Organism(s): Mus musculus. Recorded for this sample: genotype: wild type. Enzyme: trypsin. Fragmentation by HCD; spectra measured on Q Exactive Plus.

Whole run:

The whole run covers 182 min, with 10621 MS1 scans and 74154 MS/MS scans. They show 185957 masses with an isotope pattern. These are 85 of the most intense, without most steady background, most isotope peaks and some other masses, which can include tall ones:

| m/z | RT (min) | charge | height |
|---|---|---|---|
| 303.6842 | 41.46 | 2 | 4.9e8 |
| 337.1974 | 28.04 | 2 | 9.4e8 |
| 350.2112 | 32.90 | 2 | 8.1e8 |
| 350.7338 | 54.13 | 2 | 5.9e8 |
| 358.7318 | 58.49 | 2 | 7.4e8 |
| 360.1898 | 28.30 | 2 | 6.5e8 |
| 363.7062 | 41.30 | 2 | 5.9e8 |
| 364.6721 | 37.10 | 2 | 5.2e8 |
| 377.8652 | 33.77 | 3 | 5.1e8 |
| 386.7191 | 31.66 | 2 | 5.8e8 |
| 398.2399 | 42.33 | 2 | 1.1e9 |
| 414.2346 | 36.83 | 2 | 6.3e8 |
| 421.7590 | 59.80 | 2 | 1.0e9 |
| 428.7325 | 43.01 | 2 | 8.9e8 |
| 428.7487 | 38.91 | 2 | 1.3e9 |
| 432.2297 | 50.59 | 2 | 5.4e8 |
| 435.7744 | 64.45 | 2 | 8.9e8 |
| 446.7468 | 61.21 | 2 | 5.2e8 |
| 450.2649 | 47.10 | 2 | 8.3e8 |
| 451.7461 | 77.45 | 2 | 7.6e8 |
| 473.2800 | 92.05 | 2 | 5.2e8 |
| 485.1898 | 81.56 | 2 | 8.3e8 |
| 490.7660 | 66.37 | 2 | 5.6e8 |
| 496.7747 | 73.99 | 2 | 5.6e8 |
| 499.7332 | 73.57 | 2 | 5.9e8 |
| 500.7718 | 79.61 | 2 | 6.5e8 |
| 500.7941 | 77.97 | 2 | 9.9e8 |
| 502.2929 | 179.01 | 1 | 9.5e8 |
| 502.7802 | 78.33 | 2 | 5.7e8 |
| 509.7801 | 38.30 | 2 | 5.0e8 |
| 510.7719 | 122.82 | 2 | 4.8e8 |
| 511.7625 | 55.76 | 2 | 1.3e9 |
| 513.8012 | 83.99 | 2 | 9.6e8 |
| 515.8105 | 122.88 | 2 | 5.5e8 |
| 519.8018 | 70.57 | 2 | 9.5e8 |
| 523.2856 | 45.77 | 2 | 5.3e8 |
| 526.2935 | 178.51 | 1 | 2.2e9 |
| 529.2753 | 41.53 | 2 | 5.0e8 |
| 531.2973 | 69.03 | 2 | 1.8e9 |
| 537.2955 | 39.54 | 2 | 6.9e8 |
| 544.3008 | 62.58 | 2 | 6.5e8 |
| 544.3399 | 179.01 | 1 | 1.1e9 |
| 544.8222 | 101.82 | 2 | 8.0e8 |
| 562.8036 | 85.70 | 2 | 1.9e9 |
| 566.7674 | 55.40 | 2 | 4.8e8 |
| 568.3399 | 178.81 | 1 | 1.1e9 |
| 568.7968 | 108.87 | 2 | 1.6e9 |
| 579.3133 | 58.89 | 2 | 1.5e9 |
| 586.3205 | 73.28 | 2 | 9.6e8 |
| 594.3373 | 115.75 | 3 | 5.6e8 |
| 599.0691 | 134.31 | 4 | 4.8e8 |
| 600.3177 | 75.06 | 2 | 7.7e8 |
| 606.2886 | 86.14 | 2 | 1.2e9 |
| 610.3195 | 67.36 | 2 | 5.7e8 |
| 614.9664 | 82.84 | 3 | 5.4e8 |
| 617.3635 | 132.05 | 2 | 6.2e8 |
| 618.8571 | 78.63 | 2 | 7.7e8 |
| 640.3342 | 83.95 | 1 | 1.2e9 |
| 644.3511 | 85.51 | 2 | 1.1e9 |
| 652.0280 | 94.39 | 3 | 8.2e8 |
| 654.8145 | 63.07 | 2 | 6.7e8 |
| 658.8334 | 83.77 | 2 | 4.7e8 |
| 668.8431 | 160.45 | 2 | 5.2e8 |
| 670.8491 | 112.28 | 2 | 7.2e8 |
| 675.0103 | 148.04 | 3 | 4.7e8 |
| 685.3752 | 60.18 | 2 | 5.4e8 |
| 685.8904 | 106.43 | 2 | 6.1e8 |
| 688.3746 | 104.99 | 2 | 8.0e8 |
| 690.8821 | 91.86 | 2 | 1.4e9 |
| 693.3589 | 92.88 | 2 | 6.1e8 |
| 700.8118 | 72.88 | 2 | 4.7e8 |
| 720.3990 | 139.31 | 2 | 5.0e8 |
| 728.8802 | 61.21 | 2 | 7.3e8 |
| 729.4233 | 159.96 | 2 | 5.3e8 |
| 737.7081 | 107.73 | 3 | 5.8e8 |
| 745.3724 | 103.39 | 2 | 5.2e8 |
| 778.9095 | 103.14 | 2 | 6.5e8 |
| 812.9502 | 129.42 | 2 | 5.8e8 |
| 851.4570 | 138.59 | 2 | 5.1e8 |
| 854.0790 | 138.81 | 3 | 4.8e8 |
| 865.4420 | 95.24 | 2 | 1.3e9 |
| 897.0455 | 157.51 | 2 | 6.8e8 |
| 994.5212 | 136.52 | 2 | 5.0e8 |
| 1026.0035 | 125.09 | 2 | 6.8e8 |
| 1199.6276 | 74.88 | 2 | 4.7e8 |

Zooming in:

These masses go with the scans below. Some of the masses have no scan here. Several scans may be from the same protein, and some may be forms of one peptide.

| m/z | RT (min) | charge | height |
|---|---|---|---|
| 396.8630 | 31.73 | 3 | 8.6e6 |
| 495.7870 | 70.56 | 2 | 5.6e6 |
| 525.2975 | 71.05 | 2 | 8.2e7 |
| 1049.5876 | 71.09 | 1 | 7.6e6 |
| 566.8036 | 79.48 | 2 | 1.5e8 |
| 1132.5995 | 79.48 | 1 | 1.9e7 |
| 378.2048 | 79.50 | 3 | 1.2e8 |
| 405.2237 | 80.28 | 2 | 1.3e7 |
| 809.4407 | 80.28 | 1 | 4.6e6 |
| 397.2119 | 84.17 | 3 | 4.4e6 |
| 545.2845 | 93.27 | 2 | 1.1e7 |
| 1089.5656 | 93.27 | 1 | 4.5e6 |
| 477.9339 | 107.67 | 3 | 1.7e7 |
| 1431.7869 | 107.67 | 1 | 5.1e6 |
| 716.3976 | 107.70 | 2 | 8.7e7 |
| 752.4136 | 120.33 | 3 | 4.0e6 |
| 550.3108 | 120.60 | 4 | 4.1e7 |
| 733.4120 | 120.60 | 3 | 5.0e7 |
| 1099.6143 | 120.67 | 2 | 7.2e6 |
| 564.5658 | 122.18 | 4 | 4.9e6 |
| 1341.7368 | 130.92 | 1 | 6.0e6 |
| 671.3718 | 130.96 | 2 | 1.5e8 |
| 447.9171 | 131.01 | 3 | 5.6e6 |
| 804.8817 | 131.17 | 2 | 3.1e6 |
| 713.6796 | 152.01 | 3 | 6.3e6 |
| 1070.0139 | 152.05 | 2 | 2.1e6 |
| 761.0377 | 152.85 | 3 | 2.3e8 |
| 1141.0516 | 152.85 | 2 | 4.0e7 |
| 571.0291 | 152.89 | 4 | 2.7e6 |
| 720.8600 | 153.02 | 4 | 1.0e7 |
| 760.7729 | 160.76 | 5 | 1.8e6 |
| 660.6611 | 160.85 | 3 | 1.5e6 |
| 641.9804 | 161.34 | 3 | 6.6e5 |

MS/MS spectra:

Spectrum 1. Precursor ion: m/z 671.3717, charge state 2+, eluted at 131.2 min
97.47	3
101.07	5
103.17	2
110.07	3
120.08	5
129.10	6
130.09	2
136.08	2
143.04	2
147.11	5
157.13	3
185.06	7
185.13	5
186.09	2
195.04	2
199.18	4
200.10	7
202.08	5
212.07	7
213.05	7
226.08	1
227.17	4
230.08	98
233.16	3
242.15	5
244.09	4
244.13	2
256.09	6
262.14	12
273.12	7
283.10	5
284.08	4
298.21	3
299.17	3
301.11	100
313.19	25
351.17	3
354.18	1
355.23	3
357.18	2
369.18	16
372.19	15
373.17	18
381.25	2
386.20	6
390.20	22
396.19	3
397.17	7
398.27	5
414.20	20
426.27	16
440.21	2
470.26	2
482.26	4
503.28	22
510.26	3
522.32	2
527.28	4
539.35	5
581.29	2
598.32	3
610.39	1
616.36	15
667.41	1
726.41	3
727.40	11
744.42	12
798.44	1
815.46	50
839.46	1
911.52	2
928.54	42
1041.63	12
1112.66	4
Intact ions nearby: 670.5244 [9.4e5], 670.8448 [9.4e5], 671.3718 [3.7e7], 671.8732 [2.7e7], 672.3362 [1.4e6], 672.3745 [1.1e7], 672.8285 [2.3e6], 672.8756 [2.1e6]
Ion assignments: 301.11: b(3) | 230.08: b(2) | 815.46: y(7) | 928.54: y(8) | 313.19: internal-LAQ | 503.28: y(4) | 390.20: y(3) | 414.20: b(4) | 373.17: y(3)-NH3 | 426.27: internal-LLAQ | 616.36: y(5) | 372.19: y(3)-H2O | 1041.63: y(9) | 262.14: y(2) | 744.42: y(6) | 727.40: y(6)-NH3 | 273.12: a(3) | 200.10: internal-AQ | 212.07: b(2)-H2O | 213.05: b(2)-NH3 | 397.17: b(4)-NH3 | 386.20: a(4) | 129.10: y(1)-H2O | 147.11: y(1) | 283.10: b(3)-H2O | 185.13: internal-AL | 242.15: internal-QL | 202.08: a(2) | 101.07: imm(Q) | 1112.66: y(10) | 244.09: internal-QD | 284.08: b(3)-NH3 | 199.18: internal-LL-CO | 227.17: internal-LL | 527.28: b(5) | 726.41: y(6)-H2O | 355.23: internal-QLI | 299.17: internal-NAL | 598.32: b(6) | 298.21: internal-ALL | 396.19: b(4)-H2O | 157.13: internal-AL-CO | 510.26: b(5)-NH3 | 581.29: b(6)-NH3 | 186.09: internal-NA | 130.09: y(1)-NH3 | 470.26: internal-LIQD | 357.18: internal-IQD | 244.13: y(2)-H2O | 911.52: y(8)-NH3 | 839.46: b(8) | 798.44: y(7)-NH3
Peptide matches: {"DNALLAQLIQDK": 0.99}
From: Syntaxin-binding protein 1 (Stxbp1, O08599)

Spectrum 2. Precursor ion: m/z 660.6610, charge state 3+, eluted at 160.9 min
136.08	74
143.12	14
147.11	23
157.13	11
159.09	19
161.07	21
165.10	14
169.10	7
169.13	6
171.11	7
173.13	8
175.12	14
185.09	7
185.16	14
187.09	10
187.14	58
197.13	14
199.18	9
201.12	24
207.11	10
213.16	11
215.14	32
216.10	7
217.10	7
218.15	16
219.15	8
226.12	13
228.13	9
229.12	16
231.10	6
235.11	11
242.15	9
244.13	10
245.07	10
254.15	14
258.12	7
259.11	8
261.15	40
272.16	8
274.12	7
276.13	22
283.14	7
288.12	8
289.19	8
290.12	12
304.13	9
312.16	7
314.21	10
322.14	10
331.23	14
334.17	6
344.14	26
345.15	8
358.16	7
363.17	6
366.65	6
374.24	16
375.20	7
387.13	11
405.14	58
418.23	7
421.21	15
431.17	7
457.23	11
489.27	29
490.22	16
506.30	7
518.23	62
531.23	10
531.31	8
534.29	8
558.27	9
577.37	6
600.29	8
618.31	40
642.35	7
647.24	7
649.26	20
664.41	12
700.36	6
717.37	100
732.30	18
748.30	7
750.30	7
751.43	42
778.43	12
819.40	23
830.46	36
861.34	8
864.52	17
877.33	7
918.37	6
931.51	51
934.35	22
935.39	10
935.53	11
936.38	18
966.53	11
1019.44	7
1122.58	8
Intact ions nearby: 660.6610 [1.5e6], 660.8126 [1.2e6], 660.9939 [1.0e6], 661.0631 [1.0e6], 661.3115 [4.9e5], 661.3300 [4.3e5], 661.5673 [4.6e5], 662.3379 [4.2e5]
Ion assignments: 717.37: y(6) | 518.23: b(4) | 405.14: b(3) | 931.51: y(8) | 261.15: y(2) | 618.31: y(5) | 830.46: y(7) | 489.27: y(4) | 344.14: internal-VED | 147.11: y(1) | 161.07: a(1) | 649.26: b(5) | 936.38: b(8) | 732.30: b(6)-H2O | 374.24: y(3) | 254.15: internal-GIT-H2O | 290.12: b(2) | 457.23: internal-IVED | 387.13: b(3)-H2O | 244.13: y(2)-NH3 | 314.21: internal-TIV | 288.12: internal-TEG | 272.16: internal-GIT | 600.29: y(5)-H2O | 861.34: b(7)-H2O | 700.36: y(6)-NH3 | 918.37: b(8)-H2O
Peptide matches: {"[+57.0215]-MTDIMTEGITIVEDINK": 0.70}
From: Syntaxin-binding protein 1 (Stxbp1, O08599), if the peptide is right

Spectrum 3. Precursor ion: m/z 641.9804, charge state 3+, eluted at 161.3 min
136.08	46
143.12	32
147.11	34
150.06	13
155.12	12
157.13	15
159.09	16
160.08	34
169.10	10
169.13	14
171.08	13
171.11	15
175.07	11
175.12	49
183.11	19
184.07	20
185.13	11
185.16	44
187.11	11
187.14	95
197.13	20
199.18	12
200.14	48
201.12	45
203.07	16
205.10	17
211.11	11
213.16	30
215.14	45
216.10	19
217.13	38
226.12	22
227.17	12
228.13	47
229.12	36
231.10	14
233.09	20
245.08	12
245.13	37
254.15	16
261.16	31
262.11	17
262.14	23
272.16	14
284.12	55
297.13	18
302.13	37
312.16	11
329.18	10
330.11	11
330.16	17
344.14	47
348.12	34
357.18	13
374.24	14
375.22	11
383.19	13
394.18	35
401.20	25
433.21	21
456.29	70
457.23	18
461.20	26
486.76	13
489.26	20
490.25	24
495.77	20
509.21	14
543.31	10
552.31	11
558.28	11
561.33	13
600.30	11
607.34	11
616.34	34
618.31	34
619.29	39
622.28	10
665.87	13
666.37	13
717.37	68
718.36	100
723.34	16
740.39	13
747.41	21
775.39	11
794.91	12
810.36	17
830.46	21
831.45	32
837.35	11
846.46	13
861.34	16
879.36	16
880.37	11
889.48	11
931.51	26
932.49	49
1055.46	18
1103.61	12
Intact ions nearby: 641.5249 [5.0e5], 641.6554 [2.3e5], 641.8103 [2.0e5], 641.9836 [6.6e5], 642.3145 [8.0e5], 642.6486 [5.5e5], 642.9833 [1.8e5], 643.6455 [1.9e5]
Ion assignments: 718.36: y(6) | 932.49: y(8) | 619.29: y(5) | 147.11: y(1) | 348.12: b(3) | 831.45: y(7) | 461.20: b(4) | 490.25: y(4) | 262.14: y(2) | 433.21: a(4) | 233.09: b(2) | 205.10: a(2) | 861.34: b(8)-H2O | 879.36: b(8) | 375.22: y(3) | 330.11: b(3)-H2O
Peptide matches: {"MTDIMTEGITIVEDIN[+0.9840]K": 0.55, "MTDIMTEGITIVEDINK via the M+1 peak": 0.10}
Either deamidation, or the instrument picked a heavier isotope.
From: Syntaxin-binding protein 1 (Stxbp1, O08599), if the peptide is right

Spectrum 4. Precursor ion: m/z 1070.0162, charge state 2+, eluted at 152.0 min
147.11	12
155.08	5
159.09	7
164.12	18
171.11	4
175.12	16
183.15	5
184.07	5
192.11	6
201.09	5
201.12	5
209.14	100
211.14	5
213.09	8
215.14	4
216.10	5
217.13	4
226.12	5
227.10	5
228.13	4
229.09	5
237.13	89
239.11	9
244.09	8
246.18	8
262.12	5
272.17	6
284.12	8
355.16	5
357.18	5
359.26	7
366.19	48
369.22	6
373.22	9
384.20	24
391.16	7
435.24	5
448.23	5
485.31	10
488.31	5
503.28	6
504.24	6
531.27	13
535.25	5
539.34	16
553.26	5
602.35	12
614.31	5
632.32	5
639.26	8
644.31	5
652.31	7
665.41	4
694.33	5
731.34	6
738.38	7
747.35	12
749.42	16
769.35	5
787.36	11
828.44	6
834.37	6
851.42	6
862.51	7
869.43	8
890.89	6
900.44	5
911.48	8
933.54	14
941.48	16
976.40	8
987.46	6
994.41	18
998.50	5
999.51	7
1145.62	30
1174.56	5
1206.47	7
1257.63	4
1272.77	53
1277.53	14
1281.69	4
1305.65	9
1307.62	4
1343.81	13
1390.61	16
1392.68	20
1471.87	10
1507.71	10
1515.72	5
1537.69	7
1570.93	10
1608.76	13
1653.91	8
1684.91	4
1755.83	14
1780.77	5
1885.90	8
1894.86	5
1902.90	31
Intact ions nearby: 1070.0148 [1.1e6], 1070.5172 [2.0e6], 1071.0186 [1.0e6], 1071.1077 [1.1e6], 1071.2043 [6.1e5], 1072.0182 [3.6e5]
Ion assignments: 209.14: a(2) | 237.13: b(2) | 366.19: b(3)-H2O | 1902.90: y(16) | 1145.62: y(10) | 384.20: b(3) | 1392.68: y(12) | 994.41: b(8) | 749.42: y(6) | 1390.61: b(12) | 933.54: y(8) | 1277.53: b(11) | 1755.83: y(15) | 1608.76: y(14) | 531.27: b(4) | 147.11: y(1) | 747.35: b(6) | 602.35: y(5) | 1507.71: y(13) | 1305.65: y(11) | 639.26: b(11)^2+ | 976.40: b(8)-H2O | 246.18: y(2) | 284.12: internal-PDA | 244.09: internal-NE | 213.09: internal-PD | 862.51: y(7) | 391.16: internal-FNE | 359.26: y(3) | 1206.47: b(10) | 1537.69: b(13) | 890.89: b(15)^2+ | 503.28: a(4) | 834.37: b(7) | 262.12: internal-FN | 632.32: b(5) | 1780.77: b(15) | 357.18: internal-NEL | 614.31: b(5)-H2O | 488.31: y(4) | 216.10: internal-NE-CO
Peptide matches: {"HVFFTDSC[+57.0215]PDALFNELVK": 0.99}
From: Syntaxin-binding protein 1 (Stxbp1, O08599)

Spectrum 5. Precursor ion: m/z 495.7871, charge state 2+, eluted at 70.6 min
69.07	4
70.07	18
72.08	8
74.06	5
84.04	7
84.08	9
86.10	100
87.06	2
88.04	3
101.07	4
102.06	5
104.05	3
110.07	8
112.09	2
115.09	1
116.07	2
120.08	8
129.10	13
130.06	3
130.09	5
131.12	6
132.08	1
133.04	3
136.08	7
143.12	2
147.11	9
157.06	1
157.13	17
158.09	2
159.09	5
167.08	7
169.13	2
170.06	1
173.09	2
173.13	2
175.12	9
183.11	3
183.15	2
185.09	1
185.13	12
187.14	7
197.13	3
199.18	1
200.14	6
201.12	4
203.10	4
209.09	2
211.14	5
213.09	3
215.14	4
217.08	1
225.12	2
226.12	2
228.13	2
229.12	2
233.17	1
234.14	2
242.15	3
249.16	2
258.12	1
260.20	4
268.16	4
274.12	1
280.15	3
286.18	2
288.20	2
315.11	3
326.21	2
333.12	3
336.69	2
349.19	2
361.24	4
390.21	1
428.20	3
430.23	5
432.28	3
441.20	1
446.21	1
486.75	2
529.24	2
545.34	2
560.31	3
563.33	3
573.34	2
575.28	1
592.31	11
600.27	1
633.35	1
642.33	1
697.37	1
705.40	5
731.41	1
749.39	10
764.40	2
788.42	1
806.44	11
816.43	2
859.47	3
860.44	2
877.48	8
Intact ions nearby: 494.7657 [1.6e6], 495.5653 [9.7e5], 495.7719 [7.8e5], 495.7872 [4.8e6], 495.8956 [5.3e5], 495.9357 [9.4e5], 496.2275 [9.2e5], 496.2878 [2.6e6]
Ion assignments: 86.10: imm(L/I) | 157.13: a(2) | 129.10: y(1)-H2O | 185.13: b(2) | 806.44: y(7) | 592.31: y(5) | 147.11: y(1) | 84.08: imm(K-NH3) | 877.48: y(8) | 187.14: internal-TL-CO | 130.09: y(1)-NH3 | 705.40: y(6) | 74.06: imm(T) | 361.24: y(3) | 260.20: y(2) | 215.14: internal-TL | 268.16: b(3)-H2O | 859.47: y(8)-H2O | 133.04: imm(C(cam)) | 197.13: internal-TL-H2O | 432.28: y(4) | 333.12: internal-C[+57.0215]AT | 315.11: internal-C[+57.0215]AT-H2O | 286.18: b(3) | 173.09: internal-AT | 446.21: internal-ATLC[+57.0215] | 274.12: internal-LC[+57.0215]
Peptide matches: {"IATLC[+57.0215]ATLK": 0.99}
From: Syntaxin-binding protein 1 (Stxbp1, O08599)

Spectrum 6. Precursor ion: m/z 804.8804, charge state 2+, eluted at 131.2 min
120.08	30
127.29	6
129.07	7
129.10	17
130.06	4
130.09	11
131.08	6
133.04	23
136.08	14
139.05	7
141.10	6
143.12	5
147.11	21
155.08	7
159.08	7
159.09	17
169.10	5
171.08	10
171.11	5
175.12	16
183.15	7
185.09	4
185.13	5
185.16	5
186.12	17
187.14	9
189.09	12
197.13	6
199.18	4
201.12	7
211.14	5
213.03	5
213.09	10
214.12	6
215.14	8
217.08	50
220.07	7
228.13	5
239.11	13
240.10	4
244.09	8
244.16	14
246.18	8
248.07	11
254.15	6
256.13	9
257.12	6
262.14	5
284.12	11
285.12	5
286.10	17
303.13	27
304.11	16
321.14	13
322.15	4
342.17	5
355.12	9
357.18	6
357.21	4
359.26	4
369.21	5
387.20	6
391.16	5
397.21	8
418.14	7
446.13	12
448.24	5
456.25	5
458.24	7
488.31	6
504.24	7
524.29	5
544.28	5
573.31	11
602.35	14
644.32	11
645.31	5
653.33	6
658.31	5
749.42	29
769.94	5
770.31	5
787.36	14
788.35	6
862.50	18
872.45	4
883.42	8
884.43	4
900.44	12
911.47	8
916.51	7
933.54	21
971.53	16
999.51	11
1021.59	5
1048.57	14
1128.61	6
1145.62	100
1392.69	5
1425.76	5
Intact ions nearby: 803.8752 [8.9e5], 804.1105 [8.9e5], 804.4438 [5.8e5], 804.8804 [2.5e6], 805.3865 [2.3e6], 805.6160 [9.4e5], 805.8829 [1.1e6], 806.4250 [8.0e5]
Relative to scan 4, this peptide measures about 530.27 Da lighter. The peaks in common include scan 4's y(3), y(4), y(5), y(6), y(7), y(8), y(10) and y(12). Shifted by that mass: scan 4's b(6) to 217.08 (b(2) here), b(7) to 304.11 (b(3) here).
Ion assignments: 1145.62: y(10) | 217.08: b(2) | 120.08: imm(F) | 749.42: y(6) | 133.04: imm(C(cam)) | 933.54: y(8) | 147.11: y(1) | 862.50: y(7) | 129.10: y(1)-H2O | 286.10: b(3)-H2O | 304.11: b(3) | 602.35: y(5) | 1048.57: y(9) | 189.09: a(2) | 446.13: b(4)-H2O | 248.07: internal-SC[+57.0215] | 130.09: y(1)-NH3 | 573.31: y(10)^2+ | 644.32: y(11)-H2O^2+ | 284.12: internal-PDA | 213.09: internal-PD | 397.21: internal-PDAL | 246.18: y(2) | 244.09: internal-NE | 504.24: internal-LFNE | 220.07: internal-SC[+57.0215]-CO | 916.51: y(8)-NH3 | 357.18: internal-NEL | 488.31: y(4) | 653.33: y(11)^2+ | 544.28: internal-PDALF | 456.25: internal-NELV | 185.13: internal-AL | 391.16: internal-FNE | 1392.69: y(12) | 359.26: y(3) | 185.09: internal-PD-CO
Peptide matches: {"TDSC[+57.0215]PDALFNELVK": 0.99}
From: Syntaxin-binding protein 1 (Stxbp1, O08599)

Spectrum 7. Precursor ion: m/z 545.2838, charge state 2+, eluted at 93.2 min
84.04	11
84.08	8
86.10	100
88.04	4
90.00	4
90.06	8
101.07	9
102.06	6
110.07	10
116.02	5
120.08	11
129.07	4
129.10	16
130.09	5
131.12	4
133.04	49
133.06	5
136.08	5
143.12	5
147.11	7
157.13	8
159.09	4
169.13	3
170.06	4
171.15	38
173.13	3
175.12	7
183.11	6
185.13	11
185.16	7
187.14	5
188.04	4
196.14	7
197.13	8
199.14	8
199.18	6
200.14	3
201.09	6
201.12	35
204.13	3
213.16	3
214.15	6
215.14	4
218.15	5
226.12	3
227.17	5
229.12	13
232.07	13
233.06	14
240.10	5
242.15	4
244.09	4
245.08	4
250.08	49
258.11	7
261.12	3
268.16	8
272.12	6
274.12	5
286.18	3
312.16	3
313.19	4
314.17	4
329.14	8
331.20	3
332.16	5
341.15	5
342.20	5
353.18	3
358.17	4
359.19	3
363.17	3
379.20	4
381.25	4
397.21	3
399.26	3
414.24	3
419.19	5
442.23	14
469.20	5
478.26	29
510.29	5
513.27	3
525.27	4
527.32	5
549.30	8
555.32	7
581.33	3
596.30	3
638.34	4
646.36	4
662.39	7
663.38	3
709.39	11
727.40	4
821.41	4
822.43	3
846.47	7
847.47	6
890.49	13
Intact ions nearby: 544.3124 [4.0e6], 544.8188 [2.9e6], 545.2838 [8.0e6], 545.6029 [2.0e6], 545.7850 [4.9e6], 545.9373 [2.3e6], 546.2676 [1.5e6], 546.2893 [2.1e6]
Ion assignments: 86.10: imm(L/I) | 133.04: imm(C(cam)) | 250.08: y(2) | 442.23: b(4) | 232.07: y(2)-H2O | 185.13: b(2) | 84.04: imm(E-H2O) | 709.39: b(7)-H2O | 101.07: imm(Q) | 329.14: internal-AEQ | 90.06: y(1) | 157.13: a(2) | 555.32: b(5) | 102.06: imm(E) | 527.32: a(5) | 727.40: b(7) | 314.17: b(3) | 313.19: internal-QIA | 414.24: a(4) | 363.17: y(3) | 286.18: a(3) | 399.26: internal-IATL
Peptide matches: {"LAEQIATLC[+57.0215]A": 0.99}
From: Syntaxin-binding protein 1 (Stxbp1, O08599)

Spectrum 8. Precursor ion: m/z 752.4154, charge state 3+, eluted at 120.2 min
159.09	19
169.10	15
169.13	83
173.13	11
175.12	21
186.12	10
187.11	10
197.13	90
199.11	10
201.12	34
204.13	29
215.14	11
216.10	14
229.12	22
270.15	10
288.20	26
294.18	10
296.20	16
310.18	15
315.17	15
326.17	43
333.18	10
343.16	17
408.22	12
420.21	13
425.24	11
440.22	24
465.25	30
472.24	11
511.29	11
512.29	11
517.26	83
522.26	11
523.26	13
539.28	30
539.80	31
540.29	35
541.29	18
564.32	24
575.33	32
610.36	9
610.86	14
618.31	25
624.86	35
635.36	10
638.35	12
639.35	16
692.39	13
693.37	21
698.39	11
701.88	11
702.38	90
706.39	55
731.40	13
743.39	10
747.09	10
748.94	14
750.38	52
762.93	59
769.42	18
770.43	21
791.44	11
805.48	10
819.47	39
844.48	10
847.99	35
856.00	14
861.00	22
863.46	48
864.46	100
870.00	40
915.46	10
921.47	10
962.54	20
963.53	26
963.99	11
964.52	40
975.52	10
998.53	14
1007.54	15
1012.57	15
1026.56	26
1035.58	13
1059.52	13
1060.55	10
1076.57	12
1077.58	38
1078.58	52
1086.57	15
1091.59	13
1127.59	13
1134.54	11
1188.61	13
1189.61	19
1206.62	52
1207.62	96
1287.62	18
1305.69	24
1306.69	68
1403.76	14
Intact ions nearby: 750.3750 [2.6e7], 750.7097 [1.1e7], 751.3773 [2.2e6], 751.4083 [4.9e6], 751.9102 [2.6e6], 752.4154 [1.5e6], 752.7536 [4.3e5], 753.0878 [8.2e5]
Ion assignments: nothing assigned
Peptide matches: not identified

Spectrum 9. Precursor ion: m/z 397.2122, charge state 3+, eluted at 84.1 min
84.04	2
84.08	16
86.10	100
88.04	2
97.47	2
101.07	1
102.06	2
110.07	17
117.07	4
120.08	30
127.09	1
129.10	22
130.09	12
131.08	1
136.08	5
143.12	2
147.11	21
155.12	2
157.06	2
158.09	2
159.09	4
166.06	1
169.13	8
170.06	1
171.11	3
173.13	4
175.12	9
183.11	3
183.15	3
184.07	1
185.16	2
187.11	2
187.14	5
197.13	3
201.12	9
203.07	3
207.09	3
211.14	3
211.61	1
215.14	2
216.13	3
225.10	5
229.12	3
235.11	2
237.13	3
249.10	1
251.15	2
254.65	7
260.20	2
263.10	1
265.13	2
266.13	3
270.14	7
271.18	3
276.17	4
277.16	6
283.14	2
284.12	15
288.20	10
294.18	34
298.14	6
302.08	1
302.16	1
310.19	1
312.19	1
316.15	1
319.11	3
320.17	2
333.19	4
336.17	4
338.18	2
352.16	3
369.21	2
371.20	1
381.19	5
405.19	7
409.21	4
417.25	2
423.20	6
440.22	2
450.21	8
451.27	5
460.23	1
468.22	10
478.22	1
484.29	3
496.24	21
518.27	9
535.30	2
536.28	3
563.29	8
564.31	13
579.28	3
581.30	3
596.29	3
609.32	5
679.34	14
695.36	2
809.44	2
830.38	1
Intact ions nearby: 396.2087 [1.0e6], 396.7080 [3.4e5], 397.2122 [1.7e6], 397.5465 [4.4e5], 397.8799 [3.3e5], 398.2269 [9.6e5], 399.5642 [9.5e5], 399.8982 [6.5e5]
Ion assignments: 86.10: imm(L/I) | 294.18: y(2) | 120.08: imm(F) | 129.10: y(1)-H2O | 496.24: y(4) | 147.11: y(1) | 110.07: imm(H) | 84.08: imm(K-NH3) | 130.09: y(1)-NH3 | 468.22: b(4) | 201.12: internal-SL | 563.29: b(5)-H2O | 450.21: b(4)-H2O | 298.14: internal-ISD-H2O | 277.16: y(2)-NH3 | 381.19: b(3) | 609.32: y(5) | 173.13: internal-SL-CO | 409.21: y(3) | 276.17: y(2)-H2O | 183.11: internal-SL-H2O | 581.30: b(5) | 203.07: internal-SD | 235.11: internal-DF-CO | 88.04: imm(D) | 809.44: y(7) | 440.22: a(4) | 187.11: b(2) | 316.15: internal-ISD | 263.10: internal-DF
Peptide matches: {"SVH[+57.0215]SLISDFK": 0.45, "[+57.0215]-SVHSLISDFK": 0.45}
Localization is not certain.
From: Syntaxin-binding protein 1 (Stxbp1, O08599)

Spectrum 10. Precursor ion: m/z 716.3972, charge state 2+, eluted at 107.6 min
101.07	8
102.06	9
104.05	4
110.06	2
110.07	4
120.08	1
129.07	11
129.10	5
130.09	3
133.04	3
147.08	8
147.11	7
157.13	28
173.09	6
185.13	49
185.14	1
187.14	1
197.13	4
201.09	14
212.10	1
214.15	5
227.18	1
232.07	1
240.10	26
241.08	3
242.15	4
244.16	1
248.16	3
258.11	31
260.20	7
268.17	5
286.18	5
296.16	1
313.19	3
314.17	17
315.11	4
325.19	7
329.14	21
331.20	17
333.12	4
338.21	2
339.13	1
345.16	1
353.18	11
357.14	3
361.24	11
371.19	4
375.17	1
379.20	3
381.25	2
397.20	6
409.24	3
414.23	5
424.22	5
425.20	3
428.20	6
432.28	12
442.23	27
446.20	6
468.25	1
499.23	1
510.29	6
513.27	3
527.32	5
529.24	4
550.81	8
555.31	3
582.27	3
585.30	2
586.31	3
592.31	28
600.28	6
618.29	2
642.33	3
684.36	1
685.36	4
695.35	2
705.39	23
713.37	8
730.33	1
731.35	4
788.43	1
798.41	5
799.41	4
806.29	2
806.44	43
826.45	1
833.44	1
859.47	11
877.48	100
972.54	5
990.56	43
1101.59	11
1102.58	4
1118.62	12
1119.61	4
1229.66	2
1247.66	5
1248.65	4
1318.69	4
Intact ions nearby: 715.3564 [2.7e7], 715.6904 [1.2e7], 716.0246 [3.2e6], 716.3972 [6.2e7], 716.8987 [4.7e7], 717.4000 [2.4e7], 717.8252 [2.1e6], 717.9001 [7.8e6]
Relative to scan 7, this peptide measures about 342.23 Da heavier. Shared peaks include that scan's b(2), b(3), b(4) and b(5). Shifted by that mass: that scan's y(1) to 432.28 (y(4) here), y(2) to 592.31 (y(5) here), y(3) to 705.39 (y(6) here).
Ion assignments: 877.48: y(8) | 185.13: b(2) | 990.56: y(9) | 806.44: y(7) | 258.11: internal-EQ | 592.31: y(5) | 157.13: a(2) | 442.23: b(4) | 240.10: internal-EQ-H2O | 705.39: y(6) | 329.14: internal-AEQ | 314.17: b(3) | 201.09: internal-AE | 432.28: y(4) | 1118.62: y(10) | 859.47: y(8)-H2O | 361.24: y(3) | 353.18: internal-EQI-H2O | 1101.59: y(10)-NH3 | 102.06: imm(E) | 101.07: imm(Q) | 550.81: y(10)-H2O^2+ | 147.11: y(1) | 260.20: y(2) | 446.20: internal-ATLC[+57.0215] | 173.09: internal-AT | 527.32: a(5) | 1247.66: y(11) | 286.18: a(3) | 414.23: a(4) | 214.15: internal-QI-CO | 129.10: y(1)-H2O | 424.22: b(4)-H2O | 315.11: internal-C[+57.0215]AT-H2O | 371.19: internal-EQI | 333.12: internal-C[+57.0215]AT | 242.15: internal-QI | 1318.69: y(12) | 555.31: b(5) | 130.09: y(1)-NH3 | 133.04: imm(C(cam)) | 313.19: internal-QIA | 425.20: b(4)-NH3 | 1229.66: y(11)-H2O | 232.07: internal-C[+57.0215]A | 788.43: y(7)-H2O | 296.16: b(3)-H2O | 345.16: internal-LC[+57.0215]A | 375.17: internal-TLC[+57.0215]
Peptide matches: {"LAEQIATLC[+57.0215]ATLK": 0.99}
From: Syntaxin-binding protein 1 (Stxbp1, O08599)

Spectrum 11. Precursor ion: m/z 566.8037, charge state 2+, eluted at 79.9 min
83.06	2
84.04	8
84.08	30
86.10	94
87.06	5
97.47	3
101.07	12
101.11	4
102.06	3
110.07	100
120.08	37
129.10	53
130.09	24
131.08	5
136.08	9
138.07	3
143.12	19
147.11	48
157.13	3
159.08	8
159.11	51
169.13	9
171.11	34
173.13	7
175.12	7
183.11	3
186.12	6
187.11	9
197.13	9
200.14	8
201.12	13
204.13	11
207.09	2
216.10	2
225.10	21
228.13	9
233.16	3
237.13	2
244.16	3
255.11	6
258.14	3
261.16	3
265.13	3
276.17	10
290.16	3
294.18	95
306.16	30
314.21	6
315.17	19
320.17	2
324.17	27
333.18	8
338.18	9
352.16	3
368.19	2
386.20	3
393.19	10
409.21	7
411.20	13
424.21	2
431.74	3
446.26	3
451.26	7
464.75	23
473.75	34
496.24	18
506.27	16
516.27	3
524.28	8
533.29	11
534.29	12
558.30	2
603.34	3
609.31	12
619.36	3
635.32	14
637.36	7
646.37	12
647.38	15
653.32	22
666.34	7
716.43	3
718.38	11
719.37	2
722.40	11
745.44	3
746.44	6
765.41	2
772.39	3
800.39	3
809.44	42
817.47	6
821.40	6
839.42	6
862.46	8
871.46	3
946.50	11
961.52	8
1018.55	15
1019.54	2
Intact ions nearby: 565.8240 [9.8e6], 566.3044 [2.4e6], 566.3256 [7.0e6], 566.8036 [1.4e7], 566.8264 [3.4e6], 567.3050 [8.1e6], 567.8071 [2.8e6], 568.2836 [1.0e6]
Ion assignments: 110.07: imm(H) | 294.18: y(2) | 86.10: imm(L/I) | 129.10: y(1)-H2O | 159.11: a(2) | 147.11: y(1) | 809.44: y(7) | 120.08: imm(F) | 473.75: y(8)^2+ | 84.08: imm(K-NH3) | 306.16: b(3)-H2O | 324.17: b(3) | 130.09: y(1)-NH3 | 464.75: y(8)-H2O^2+ | 225.10: internal-HS | 496.24: y(4) | 506.27: b(5)-H2O | 411.20: b(4) | 201.12: internal-SL | 946.50: y(8) | 722.40: y(6) | 276.17: y(2)-H2O | 393.19: b(4)-H2O | 187.11: b(2) | 338.18: internal-HSL | 524.28: b(5) | 409.21: y(3) | 173.13: internal-SL-CO | 637.36: b(6) | 451.26: internal-HSLI | 839.42: b(8) | 314.21: internal-SLI | 821.40: b(8)-H2O | 101.11: imm(K) | 619.36: b(6)-H2O | 183.11: internal-SL-H2O | 320.17: internal-HSL-H2O | 237.13: internal-VH
Peptide matches: {"SVHSLISDFK": 0.99}
From: Syntaxin-binding protein 1 (Stxbp1, O08599)

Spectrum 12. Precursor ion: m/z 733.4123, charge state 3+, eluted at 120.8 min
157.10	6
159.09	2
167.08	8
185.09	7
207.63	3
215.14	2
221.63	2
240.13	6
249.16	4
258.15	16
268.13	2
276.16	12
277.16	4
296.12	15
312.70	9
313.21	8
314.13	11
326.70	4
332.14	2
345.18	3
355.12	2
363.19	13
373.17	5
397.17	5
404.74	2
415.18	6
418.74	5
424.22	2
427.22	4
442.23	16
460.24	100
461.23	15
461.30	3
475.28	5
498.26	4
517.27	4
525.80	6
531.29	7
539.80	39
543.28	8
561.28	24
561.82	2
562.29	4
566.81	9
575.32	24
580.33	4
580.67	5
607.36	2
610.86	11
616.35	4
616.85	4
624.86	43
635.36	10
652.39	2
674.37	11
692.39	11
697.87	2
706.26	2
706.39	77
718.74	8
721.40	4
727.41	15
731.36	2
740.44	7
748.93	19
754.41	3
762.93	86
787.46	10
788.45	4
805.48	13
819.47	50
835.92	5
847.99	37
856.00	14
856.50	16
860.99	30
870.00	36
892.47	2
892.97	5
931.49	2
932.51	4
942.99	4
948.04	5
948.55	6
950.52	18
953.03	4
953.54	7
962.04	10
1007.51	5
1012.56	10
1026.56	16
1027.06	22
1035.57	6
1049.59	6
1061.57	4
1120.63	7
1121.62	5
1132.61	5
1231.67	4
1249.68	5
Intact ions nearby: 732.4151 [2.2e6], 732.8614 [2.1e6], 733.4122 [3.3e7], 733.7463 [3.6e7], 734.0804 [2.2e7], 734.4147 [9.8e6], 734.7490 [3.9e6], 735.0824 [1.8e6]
Ion assignments: 460.24: y(4) | 762.93: b(13)^2+ | 706.39: b(12)^2+ | 819.47: b(14)^2+ | 624.86: b(11)^2+ | 539.80: b(9)^2+ | 870.00: b(15)^2+ | 860.99: b(15)-H2O^2+ | 575.32: b(10)^2+ | 561.28: y(5) | 1027.06: b(18)^2+ M+1 | 950.52: y(8) | 442.23: y(4)-H2O | 1026.56: b(18)^2+ | 258.15: y(2)-H2O | 727.41: p-H2O^3+ | 296.12: internal-PSE-H2O | 363.19: y(3) | 276.16: y(2) | 674.37: y(6) | 314.13: internal-PSE | 635.36: b(5)-NH3 | 787.46: y(7) | 962.04: b(17)^2+ | 1012.56: y(18)-H2O^2+ | 566.81: b(10)-NH3^2+ | 543.28: y(5)-H2O | 167.08: internal-PS-H2O | 313.21: b(2) | 531.29: b(9)-NH3^2+ | 1120.63: y(10) | 185.09: internal-PS | 953.54: b(17)-H2O^2+ M+1 | 1049.59: y(9) | 415.18: internal-TPSE | 157.10: internal-PS-CO | 1132.61: b(10)-NH3 | 418.74: b(7)^2+ | 475.28: b(8)^2+ | 1249.68: y(11) | 277.16: internal-YL | 616.85: b(11)-NH3^2+ M+1 | 1231.67: b(11)-NH3 | 953.03: b(17)-H2O^2+ | 249.16: internal-YL-CO | 1061.57: b(9)-NH3 | 427.22: internal-PSLE | 326.70: b(5)^2+ | 932.51: y(8)-H2O | 616.35: b(11)-NH3^2+ | 498.26: internal-PSLEA | 345.18: y(3)-H2O | 754.41: b(13)-NH3^2+ | 697.87: b(12)-NH3^2+ | 652.39: b(5) | 221.63: b(3)^2+ | 215.14: internal-IT
Peptide matches: {"RREPLPSLEAVYLITPSEK": 0.99}
From: Syntaxin-binding protein 1 (Stxbp1, O08599)

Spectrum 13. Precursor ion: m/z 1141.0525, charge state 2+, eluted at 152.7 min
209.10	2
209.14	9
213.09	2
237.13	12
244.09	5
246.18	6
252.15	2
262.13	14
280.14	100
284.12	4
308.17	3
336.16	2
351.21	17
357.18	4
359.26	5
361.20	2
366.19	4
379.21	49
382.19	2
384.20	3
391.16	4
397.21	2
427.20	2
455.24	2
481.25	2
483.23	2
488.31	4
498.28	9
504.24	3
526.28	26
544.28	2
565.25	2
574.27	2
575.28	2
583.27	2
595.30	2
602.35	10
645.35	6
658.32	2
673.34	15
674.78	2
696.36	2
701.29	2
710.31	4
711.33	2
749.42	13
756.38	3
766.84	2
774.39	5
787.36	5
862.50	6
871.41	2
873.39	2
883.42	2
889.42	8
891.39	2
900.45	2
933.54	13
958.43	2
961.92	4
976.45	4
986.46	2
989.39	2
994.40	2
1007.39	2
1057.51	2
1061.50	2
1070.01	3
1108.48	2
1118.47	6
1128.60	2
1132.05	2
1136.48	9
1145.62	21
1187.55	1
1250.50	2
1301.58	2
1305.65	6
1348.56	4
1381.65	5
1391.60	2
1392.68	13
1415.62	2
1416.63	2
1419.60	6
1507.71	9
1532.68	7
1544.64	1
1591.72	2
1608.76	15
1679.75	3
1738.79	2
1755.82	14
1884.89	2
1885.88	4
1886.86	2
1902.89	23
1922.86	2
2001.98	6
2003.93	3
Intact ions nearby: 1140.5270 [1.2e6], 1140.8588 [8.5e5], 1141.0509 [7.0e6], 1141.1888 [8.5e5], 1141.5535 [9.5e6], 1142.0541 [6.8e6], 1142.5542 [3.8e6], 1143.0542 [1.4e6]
Compared with scan 4, the neutral mass is about 142.07 Da heavier. Recurring here: that scan's y(8), y(10), y(11), y(12), y(13), y(14), y(15) and y(16). Moved by the same mass: scan 4's b(2) to 379.21 (b(4) here), b(3) to 526.28 (b(5) here), b(4) to 673.34 (b(6) here), b(5) to 774.39 (b(7) here), b(6) to 889.42 (b(8) here).
Ion assignments: 280.14: b(3) | 379.21: b(4) | 526.28: b(5) | 1902.89: y(16) | 1145.62: y(10) | 351.21: a(4) | 1608.76: y(14) | 673.34: b(6) | 1755.82: y(15) | 262.13: b(3)-H2O | 933.54: y(8) | 749.42: y(6) | 1392.68: y(12) | 237.13: internal-HV | 602.35: y(5) | 209.14: internal-HV-CO | 498.28: a(5) | 1136.48: b(10) | 1507.71: y(13) | 889.42: b(8) | 1532.68: b(14) | 1305.65: y(11) | 246.18: y(2) | 862.50: y(7) | 1118.47: b(10)-H2O | 1419.60: b(13) | 2001.98: y(17) | 645.35: a(6) | 774.39: b(7) | 359.26: y(3) | 244.09: internal-NE | 710.31: b(13)^2+ | 976.45: b(9) | 357.18: internal-NEL | 391.16: internal-FNE | 284.12: internal-PDA | 1348.56: b(12) | 488.31: y(4) | 961.92: b(17)^2+ | 1885.88: y(16)-H2O M+1 | 504.24: internal-LFNE | 1070.01: y(18)^2+ | 308.17: internal-AHV | 756.38: b(7)-H2O | 1679.75: b(15) | 384.20: internal-HVF | 213.09: internal-PD | 397.21: internal-PDAL | 658.32: internal-PDALFN | 209.10: internal-AH | 1884.89: y(16)-H2O | 1738.79: y(15)-NH3 | 766.84: b(14)^2+ | 544.28: internal-PDALF | 958.43: b(9)-H2O | 1108.48: a(10) | 361.20: b(4)-H2O | 701.29: b(13)-H2O^2+ | 1591.72: y(14)-NH3 | 1391.60: a(13) | 252.15: a(3) | 1061.50: y(18)-NH3^2+ | 674.78: b(12)^2+ | 455.24: internal-AHVF | 1132.05: p-H2O^2+ | 871.41: b(8)-H2O
Peptide matches: {"AAHVFFTDSC[+57.0215]PDALFNELVK": 0.99}
From: Syntaxin-binding protein 1 (Stxbp1, O08599)

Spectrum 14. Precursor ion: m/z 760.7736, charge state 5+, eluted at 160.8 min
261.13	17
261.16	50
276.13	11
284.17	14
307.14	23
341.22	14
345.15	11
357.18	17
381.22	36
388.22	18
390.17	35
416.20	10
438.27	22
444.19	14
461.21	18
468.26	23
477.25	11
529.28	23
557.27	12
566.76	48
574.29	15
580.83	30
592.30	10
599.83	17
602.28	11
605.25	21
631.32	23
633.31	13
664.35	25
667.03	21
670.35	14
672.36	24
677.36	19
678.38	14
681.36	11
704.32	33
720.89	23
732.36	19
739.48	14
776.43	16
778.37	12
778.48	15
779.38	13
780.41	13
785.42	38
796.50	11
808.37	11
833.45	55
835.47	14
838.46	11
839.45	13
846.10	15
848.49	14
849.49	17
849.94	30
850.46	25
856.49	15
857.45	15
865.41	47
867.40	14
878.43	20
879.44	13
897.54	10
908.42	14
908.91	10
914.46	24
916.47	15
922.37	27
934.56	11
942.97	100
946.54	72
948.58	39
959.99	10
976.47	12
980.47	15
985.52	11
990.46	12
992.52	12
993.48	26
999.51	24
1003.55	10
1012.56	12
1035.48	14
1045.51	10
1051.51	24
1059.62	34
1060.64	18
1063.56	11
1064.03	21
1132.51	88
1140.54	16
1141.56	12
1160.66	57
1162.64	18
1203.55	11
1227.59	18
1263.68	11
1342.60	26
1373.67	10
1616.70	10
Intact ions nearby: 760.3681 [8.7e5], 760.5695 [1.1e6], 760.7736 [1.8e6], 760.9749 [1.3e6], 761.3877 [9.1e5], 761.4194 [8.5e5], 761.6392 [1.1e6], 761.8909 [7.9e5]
Ion assignments: 865.41: y(7) | 381.22: y(3) | 993.48: y(8) | 1342.60: y(11) | 672.36: b(6) | 468.26: y(4) | 631.32: y(5) | 1227.59: y(10) | 1140.54: y(9) | 856.49: b(8) | 284.17: y(2) | 908.42: y(16)^2+ | 839.45: b(8)-NH3 | 976.47: y(8)-NH3 | 808.37: y(14)^2+ | 985.52: b(9)-H2O | 838.46: b(8)-H2O | 1003.55: b(9)
Peptide matches: {"TLTEINIAFLPYESQVYSLDSADSFQSFYSPHK via the M+2 peak": 0.90}
From: Syntaxin-binding protein 1 (Stxbp1, O08599)

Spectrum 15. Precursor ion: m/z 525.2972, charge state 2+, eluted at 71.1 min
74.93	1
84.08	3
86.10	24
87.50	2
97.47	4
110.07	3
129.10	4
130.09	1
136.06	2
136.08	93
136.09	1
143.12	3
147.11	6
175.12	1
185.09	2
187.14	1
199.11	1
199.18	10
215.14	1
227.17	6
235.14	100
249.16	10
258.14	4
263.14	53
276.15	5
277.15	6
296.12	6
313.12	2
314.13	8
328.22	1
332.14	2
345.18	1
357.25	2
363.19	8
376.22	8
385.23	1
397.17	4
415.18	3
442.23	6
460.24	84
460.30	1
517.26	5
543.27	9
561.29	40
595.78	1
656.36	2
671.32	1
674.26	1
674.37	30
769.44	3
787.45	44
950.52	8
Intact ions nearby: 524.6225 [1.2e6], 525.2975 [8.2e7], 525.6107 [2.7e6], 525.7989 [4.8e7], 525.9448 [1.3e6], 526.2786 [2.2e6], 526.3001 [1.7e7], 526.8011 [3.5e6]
Against scan 12, the neutral mass is about 1148.64 Da lighter. The peaks in common include scan 12's y(2), y(3), y(4), y(5), y(6), y(7) and y(8).
Ion assignments: 235.14: a(2) | 136.08: imm(Y) | 460.24: y(4) | 263.14: b(2) | 787.45: y(7) | 561.29: y(5) | 674.37: y(6) | 86.10: imm(L/I) | 199.18: internal-LI-CO | 249.16: internal-YL-CO | 543.27: y(5)-H2O | 950.52: y(8) | 376.22: b(3) | 363.19: y(3) | 314.13: internal-PSE | 442.23: y(4)-H2O | 296.12: internal-PSE-H2O | 277.15: internal-YL | 147.11: y(1) | 227.17: internal-LI | 276.15: y(2) | 129.10: y(1)-H2O | 258.14: y(2)-H2O | 415.18: internal-TPSE | 84.08: imm(K-NH3) | 769.44: y(7)-H2O | 185.09: internal-PS | 656.36: y(6)-H2O | 328.22: internal-LIT | 187.14: internal-IT-CO | 345.18: y(3)-H2O | 215.14: internal-IT | 199.11: internal-TP | 130.09: y(1)-NH3 | 385.23: y(7)-H2O^2+
Peptide matches: {"VYLITPSEK": 0.99}
From: Syntaxin-binding protein 1 (Stxbp1, O08599)

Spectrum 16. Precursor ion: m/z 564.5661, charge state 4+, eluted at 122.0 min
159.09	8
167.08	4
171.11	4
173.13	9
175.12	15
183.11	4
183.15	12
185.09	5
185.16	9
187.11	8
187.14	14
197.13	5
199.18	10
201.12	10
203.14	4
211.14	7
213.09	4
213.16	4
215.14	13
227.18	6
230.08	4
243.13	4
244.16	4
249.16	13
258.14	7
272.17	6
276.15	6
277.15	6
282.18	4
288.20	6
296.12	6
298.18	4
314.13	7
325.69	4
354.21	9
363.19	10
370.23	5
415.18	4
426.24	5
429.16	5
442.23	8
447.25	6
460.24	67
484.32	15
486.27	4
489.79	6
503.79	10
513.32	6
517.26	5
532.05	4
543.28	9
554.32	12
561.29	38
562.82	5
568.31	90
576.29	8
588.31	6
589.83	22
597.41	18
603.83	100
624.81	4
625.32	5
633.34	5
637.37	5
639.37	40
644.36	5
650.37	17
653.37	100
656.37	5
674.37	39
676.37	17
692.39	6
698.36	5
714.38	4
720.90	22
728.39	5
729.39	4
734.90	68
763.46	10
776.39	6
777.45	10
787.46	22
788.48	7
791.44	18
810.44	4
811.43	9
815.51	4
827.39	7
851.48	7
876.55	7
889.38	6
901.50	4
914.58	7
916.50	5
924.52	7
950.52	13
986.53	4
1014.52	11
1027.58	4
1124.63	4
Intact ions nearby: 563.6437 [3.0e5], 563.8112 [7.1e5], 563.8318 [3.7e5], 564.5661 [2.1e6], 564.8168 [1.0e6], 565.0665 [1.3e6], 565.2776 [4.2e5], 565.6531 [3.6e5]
Against scan 12, the neutral mass is about 57.02 Da heavier. Shared peaks include that scan's y(2), y(3), y(4), y(5), y(6), y(7) and y(8). Moved by the same mass, divided by the ion's charge: that scan's b(2) to 370.23, b(7)^2+ to 447.25, b(8)^2+ to 503.79, b(9)^2+ to 568.31, b(10)^2+ to 603.83.
Ion assignments: 653.37: b(11)^2+ | 603.83: b(10)^2+ | 568.31: b(9)^2+ | 734.90: b(12)^2+ | 460.24: y(4) | 674.37: y(6) | 561.29: y(5) | 787.46: y(7) | 791.44: b(13)^2+ | 187.14: internal-IT-CO | 950.52: y(8) | 215.14: internal-IT | 249.16: internal-YL-CO | 183.15: internal-PL-CO | 503.79: b(8)^2+ | 199.18: internal-LI-CO | 201.12: internal-SL | 363.19: y(3) | 173.13: internal-SL-CO | 543.28: y(5)-H2O | 442.23: y(4)-H2O | 258.14: y(2)-H2O | 314.13: internal-PSE | 211.14: internal-PL | 296.12: internal-PSE-H2O | 277.15: internal-YL | 227.18: internal-LI | 447.25: b(7)^2+ | 276.15: y(2) | 692.39: b(5)-NH3 | 197.13: internal-IT-H2O | 644.36: b(11)-H2O^2+ | 370.23: b(2) | 185.09: internal-PS | 171.11: internal-AV | 415.18: internal-TPSE | 167.08: internal-PS-H2O | 243.13: internal-LE | 298.18: internal-LPS | 183.11: internal-SL-H2O
Peptide matches: {"[+57.0215]-RREPLPSLEAVYLITPSEK": 0.65}
From: Syntaxin-binding protein 1 (Stxbp1, O08599), if the peptide is right

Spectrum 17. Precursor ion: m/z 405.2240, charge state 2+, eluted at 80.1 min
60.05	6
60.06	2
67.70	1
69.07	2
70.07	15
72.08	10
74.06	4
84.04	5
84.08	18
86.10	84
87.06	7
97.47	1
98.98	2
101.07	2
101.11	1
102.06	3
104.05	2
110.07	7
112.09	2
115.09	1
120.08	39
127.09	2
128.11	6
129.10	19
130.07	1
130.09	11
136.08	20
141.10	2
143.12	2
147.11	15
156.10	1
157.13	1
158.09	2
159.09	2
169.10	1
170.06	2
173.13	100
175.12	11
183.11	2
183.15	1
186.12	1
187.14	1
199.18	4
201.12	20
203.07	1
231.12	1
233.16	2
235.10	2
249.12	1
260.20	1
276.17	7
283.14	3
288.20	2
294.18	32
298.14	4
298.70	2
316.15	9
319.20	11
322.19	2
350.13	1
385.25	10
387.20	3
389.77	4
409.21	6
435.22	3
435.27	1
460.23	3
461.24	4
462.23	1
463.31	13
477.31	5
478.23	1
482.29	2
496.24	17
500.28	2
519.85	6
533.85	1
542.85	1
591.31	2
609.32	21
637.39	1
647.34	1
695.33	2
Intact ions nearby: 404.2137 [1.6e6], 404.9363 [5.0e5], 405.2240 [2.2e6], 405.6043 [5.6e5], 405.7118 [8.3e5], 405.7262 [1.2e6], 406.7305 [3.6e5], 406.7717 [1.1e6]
Relative to scan 11, this peptide measures about 323.16 Da lighter. Shared peaks include that scan's y(1), y(2), y(3) and y(4). Shifted by that mass: that scan's b(5) to 201.12 (b(2) here).
Ion assignments: 173.13: a(2) | 86.10: imm(L/I) | 120.08: imm(F) | 294.18: y(2) | 609.32: y(5) | 201.12: b(2) | 129.10: y(1)-H2O | 84.08: imm(K-NH3) | 496.24: y(4) | 147.11: y(1) | 130.09: y(1)-NH3 | 316.15: internal-ISD | 276.17: y(2)-H2O | 409.21: y(3) | 60.05: a(1) | 298.14: internal-ISD-H2O | 591.31: y(5)-H2O | 183.11: b(2)-H2O | 478.23: y(4)-H2O | 101.11: imm(K) | 350.13: internal-SDF | 203.07: internal-SD
Peptide matches: {"SLISDFK": 0.98}
From: Syntaxin-binding protein 1 (Stxbp1, O08599) (or a close relative)

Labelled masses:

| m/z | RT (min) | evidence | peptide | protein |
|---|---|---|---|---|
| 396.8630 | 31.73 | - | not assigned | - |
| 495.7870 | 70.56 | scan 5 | IATLC[+57.0215]ATLK | Stxbp1 |
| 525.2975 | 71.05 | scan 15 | VYLITPSEK | Stxbp1 |
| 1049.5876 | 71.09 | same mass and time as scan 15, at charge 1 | VYLITPSEK | Stxbp1 |
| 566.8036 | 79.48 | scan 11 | SVHSLISDFK | Stxbp1 |
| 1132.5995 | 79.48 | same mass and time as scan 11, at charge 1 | SVHSLISDFK | Stxbp1 |
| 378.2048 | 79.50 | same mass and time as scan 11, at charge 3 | SVHSLISDFK | Stxbp1 |
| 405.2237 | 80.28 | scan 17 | SLISDFK | Stxbp1 (or a close relative) |
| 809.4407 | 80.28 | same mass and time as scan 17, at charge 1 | SLISDFK | Stxbp1 (or a close relative) |
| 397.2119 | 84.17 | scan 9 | SVH[+57.0215]SLISDFK (site uncertain) | Stxbp1 |
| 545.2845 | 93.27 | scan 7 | LAEQIATLC[+57.0215]A | Stxbp1 |
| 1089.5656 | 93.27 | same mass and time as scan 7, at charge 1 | LAEQIATLC[+57.0215]A | Stxbp1 |
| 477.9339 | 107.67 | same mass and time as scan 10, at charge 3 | LAEQIATLC[+57.0215]ATLK | Stxbp1 |
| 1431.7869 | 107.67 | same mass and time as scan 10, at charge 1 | LAEQIATLC[+57.0215]ATLK | Stxbp1 |
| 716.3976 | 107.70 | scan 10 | LAEQIATLC[+57.0215]ATLK | Stxbp1 |
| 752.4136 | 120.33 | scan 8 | not assigned | - |
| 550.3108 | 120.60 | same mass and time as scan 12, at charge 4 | RREPLPSLEAVYLITPSEK | Stxbp1 |
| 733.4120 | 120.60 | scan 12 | RREPLPSLEAVYLITPSEK | Stxbp1 |
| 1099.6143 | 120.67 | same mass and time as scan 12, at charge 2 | RREPLPSLEAVYLITPSEK | Stxbp1 |
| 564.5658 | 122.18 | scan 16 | [+57.0215]-RREPLPSLEAVYLITPSEK (uncertain) | Stxbp1, if the peptide is right |
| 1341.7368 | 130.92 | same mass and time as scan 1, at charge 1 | DNALLAQLIQDK | Stxbp1 |
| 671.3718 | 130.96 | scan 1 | DNALLAQLIQDK | Stxbp1 |
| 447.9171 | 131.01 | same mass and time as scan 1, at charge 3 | DNALLAQLIQDK | Stxbp1 |
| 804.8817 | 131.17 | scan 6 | TDSC[+57.0215]PDALFNELVK | Stxbp1 |
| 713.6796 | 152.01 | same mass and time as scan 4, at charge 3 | HVFFTDSC[+57.0215]PDALFNELVK | Stxbp1 |
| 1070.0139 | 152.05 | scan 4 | HVFFTDSC[+57.0215]PDALFNELVK | Stxbp1 |
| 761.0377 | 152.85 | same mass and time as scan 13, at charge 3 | AAHVFFTDSC[+57.0215]PDALFNELVK | Stxbp1 |
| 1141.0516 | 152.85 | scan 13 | AAHVFFTDSC[+57.0215]PDALFNELVK | Stxbp1 |
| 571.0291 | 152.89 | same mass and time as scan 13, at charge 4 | AAHVFFTDSC[+57.0215]PDALFNELVK | Stxbp1 |
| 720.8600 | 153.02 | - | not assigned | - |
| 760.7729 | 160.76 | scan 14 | TLTEINIAFLPYESQVYSLDSADSFQSFYSPHK via the M+2 peak | Stxbp1 |
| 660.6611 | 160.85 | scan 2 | [+57.0215]-MTDIMTEGITIVEDINK (uncertain) | Stxbp1, if the peptide is right |
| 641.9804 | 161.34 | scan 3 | MTDIMTEGITIVEDIN[+0.9840]K (uncertain) | Stxbp1, if the peptide is right |

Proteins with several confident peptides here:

- Scans 1, 4, 5, 6, 7, 9, 10, 11, 12, 13, 14, 15 and 17: 12 peptides of Syntaxin-binding protein 1 (Stxbp1, O08599). These scans cover residues 64-92, 101-120, 129-161, 172-184 and 197-208 of its 594 residues. 1 of the peptides could also come from a close relative. Scans 2, 3 and 16 may belong here too.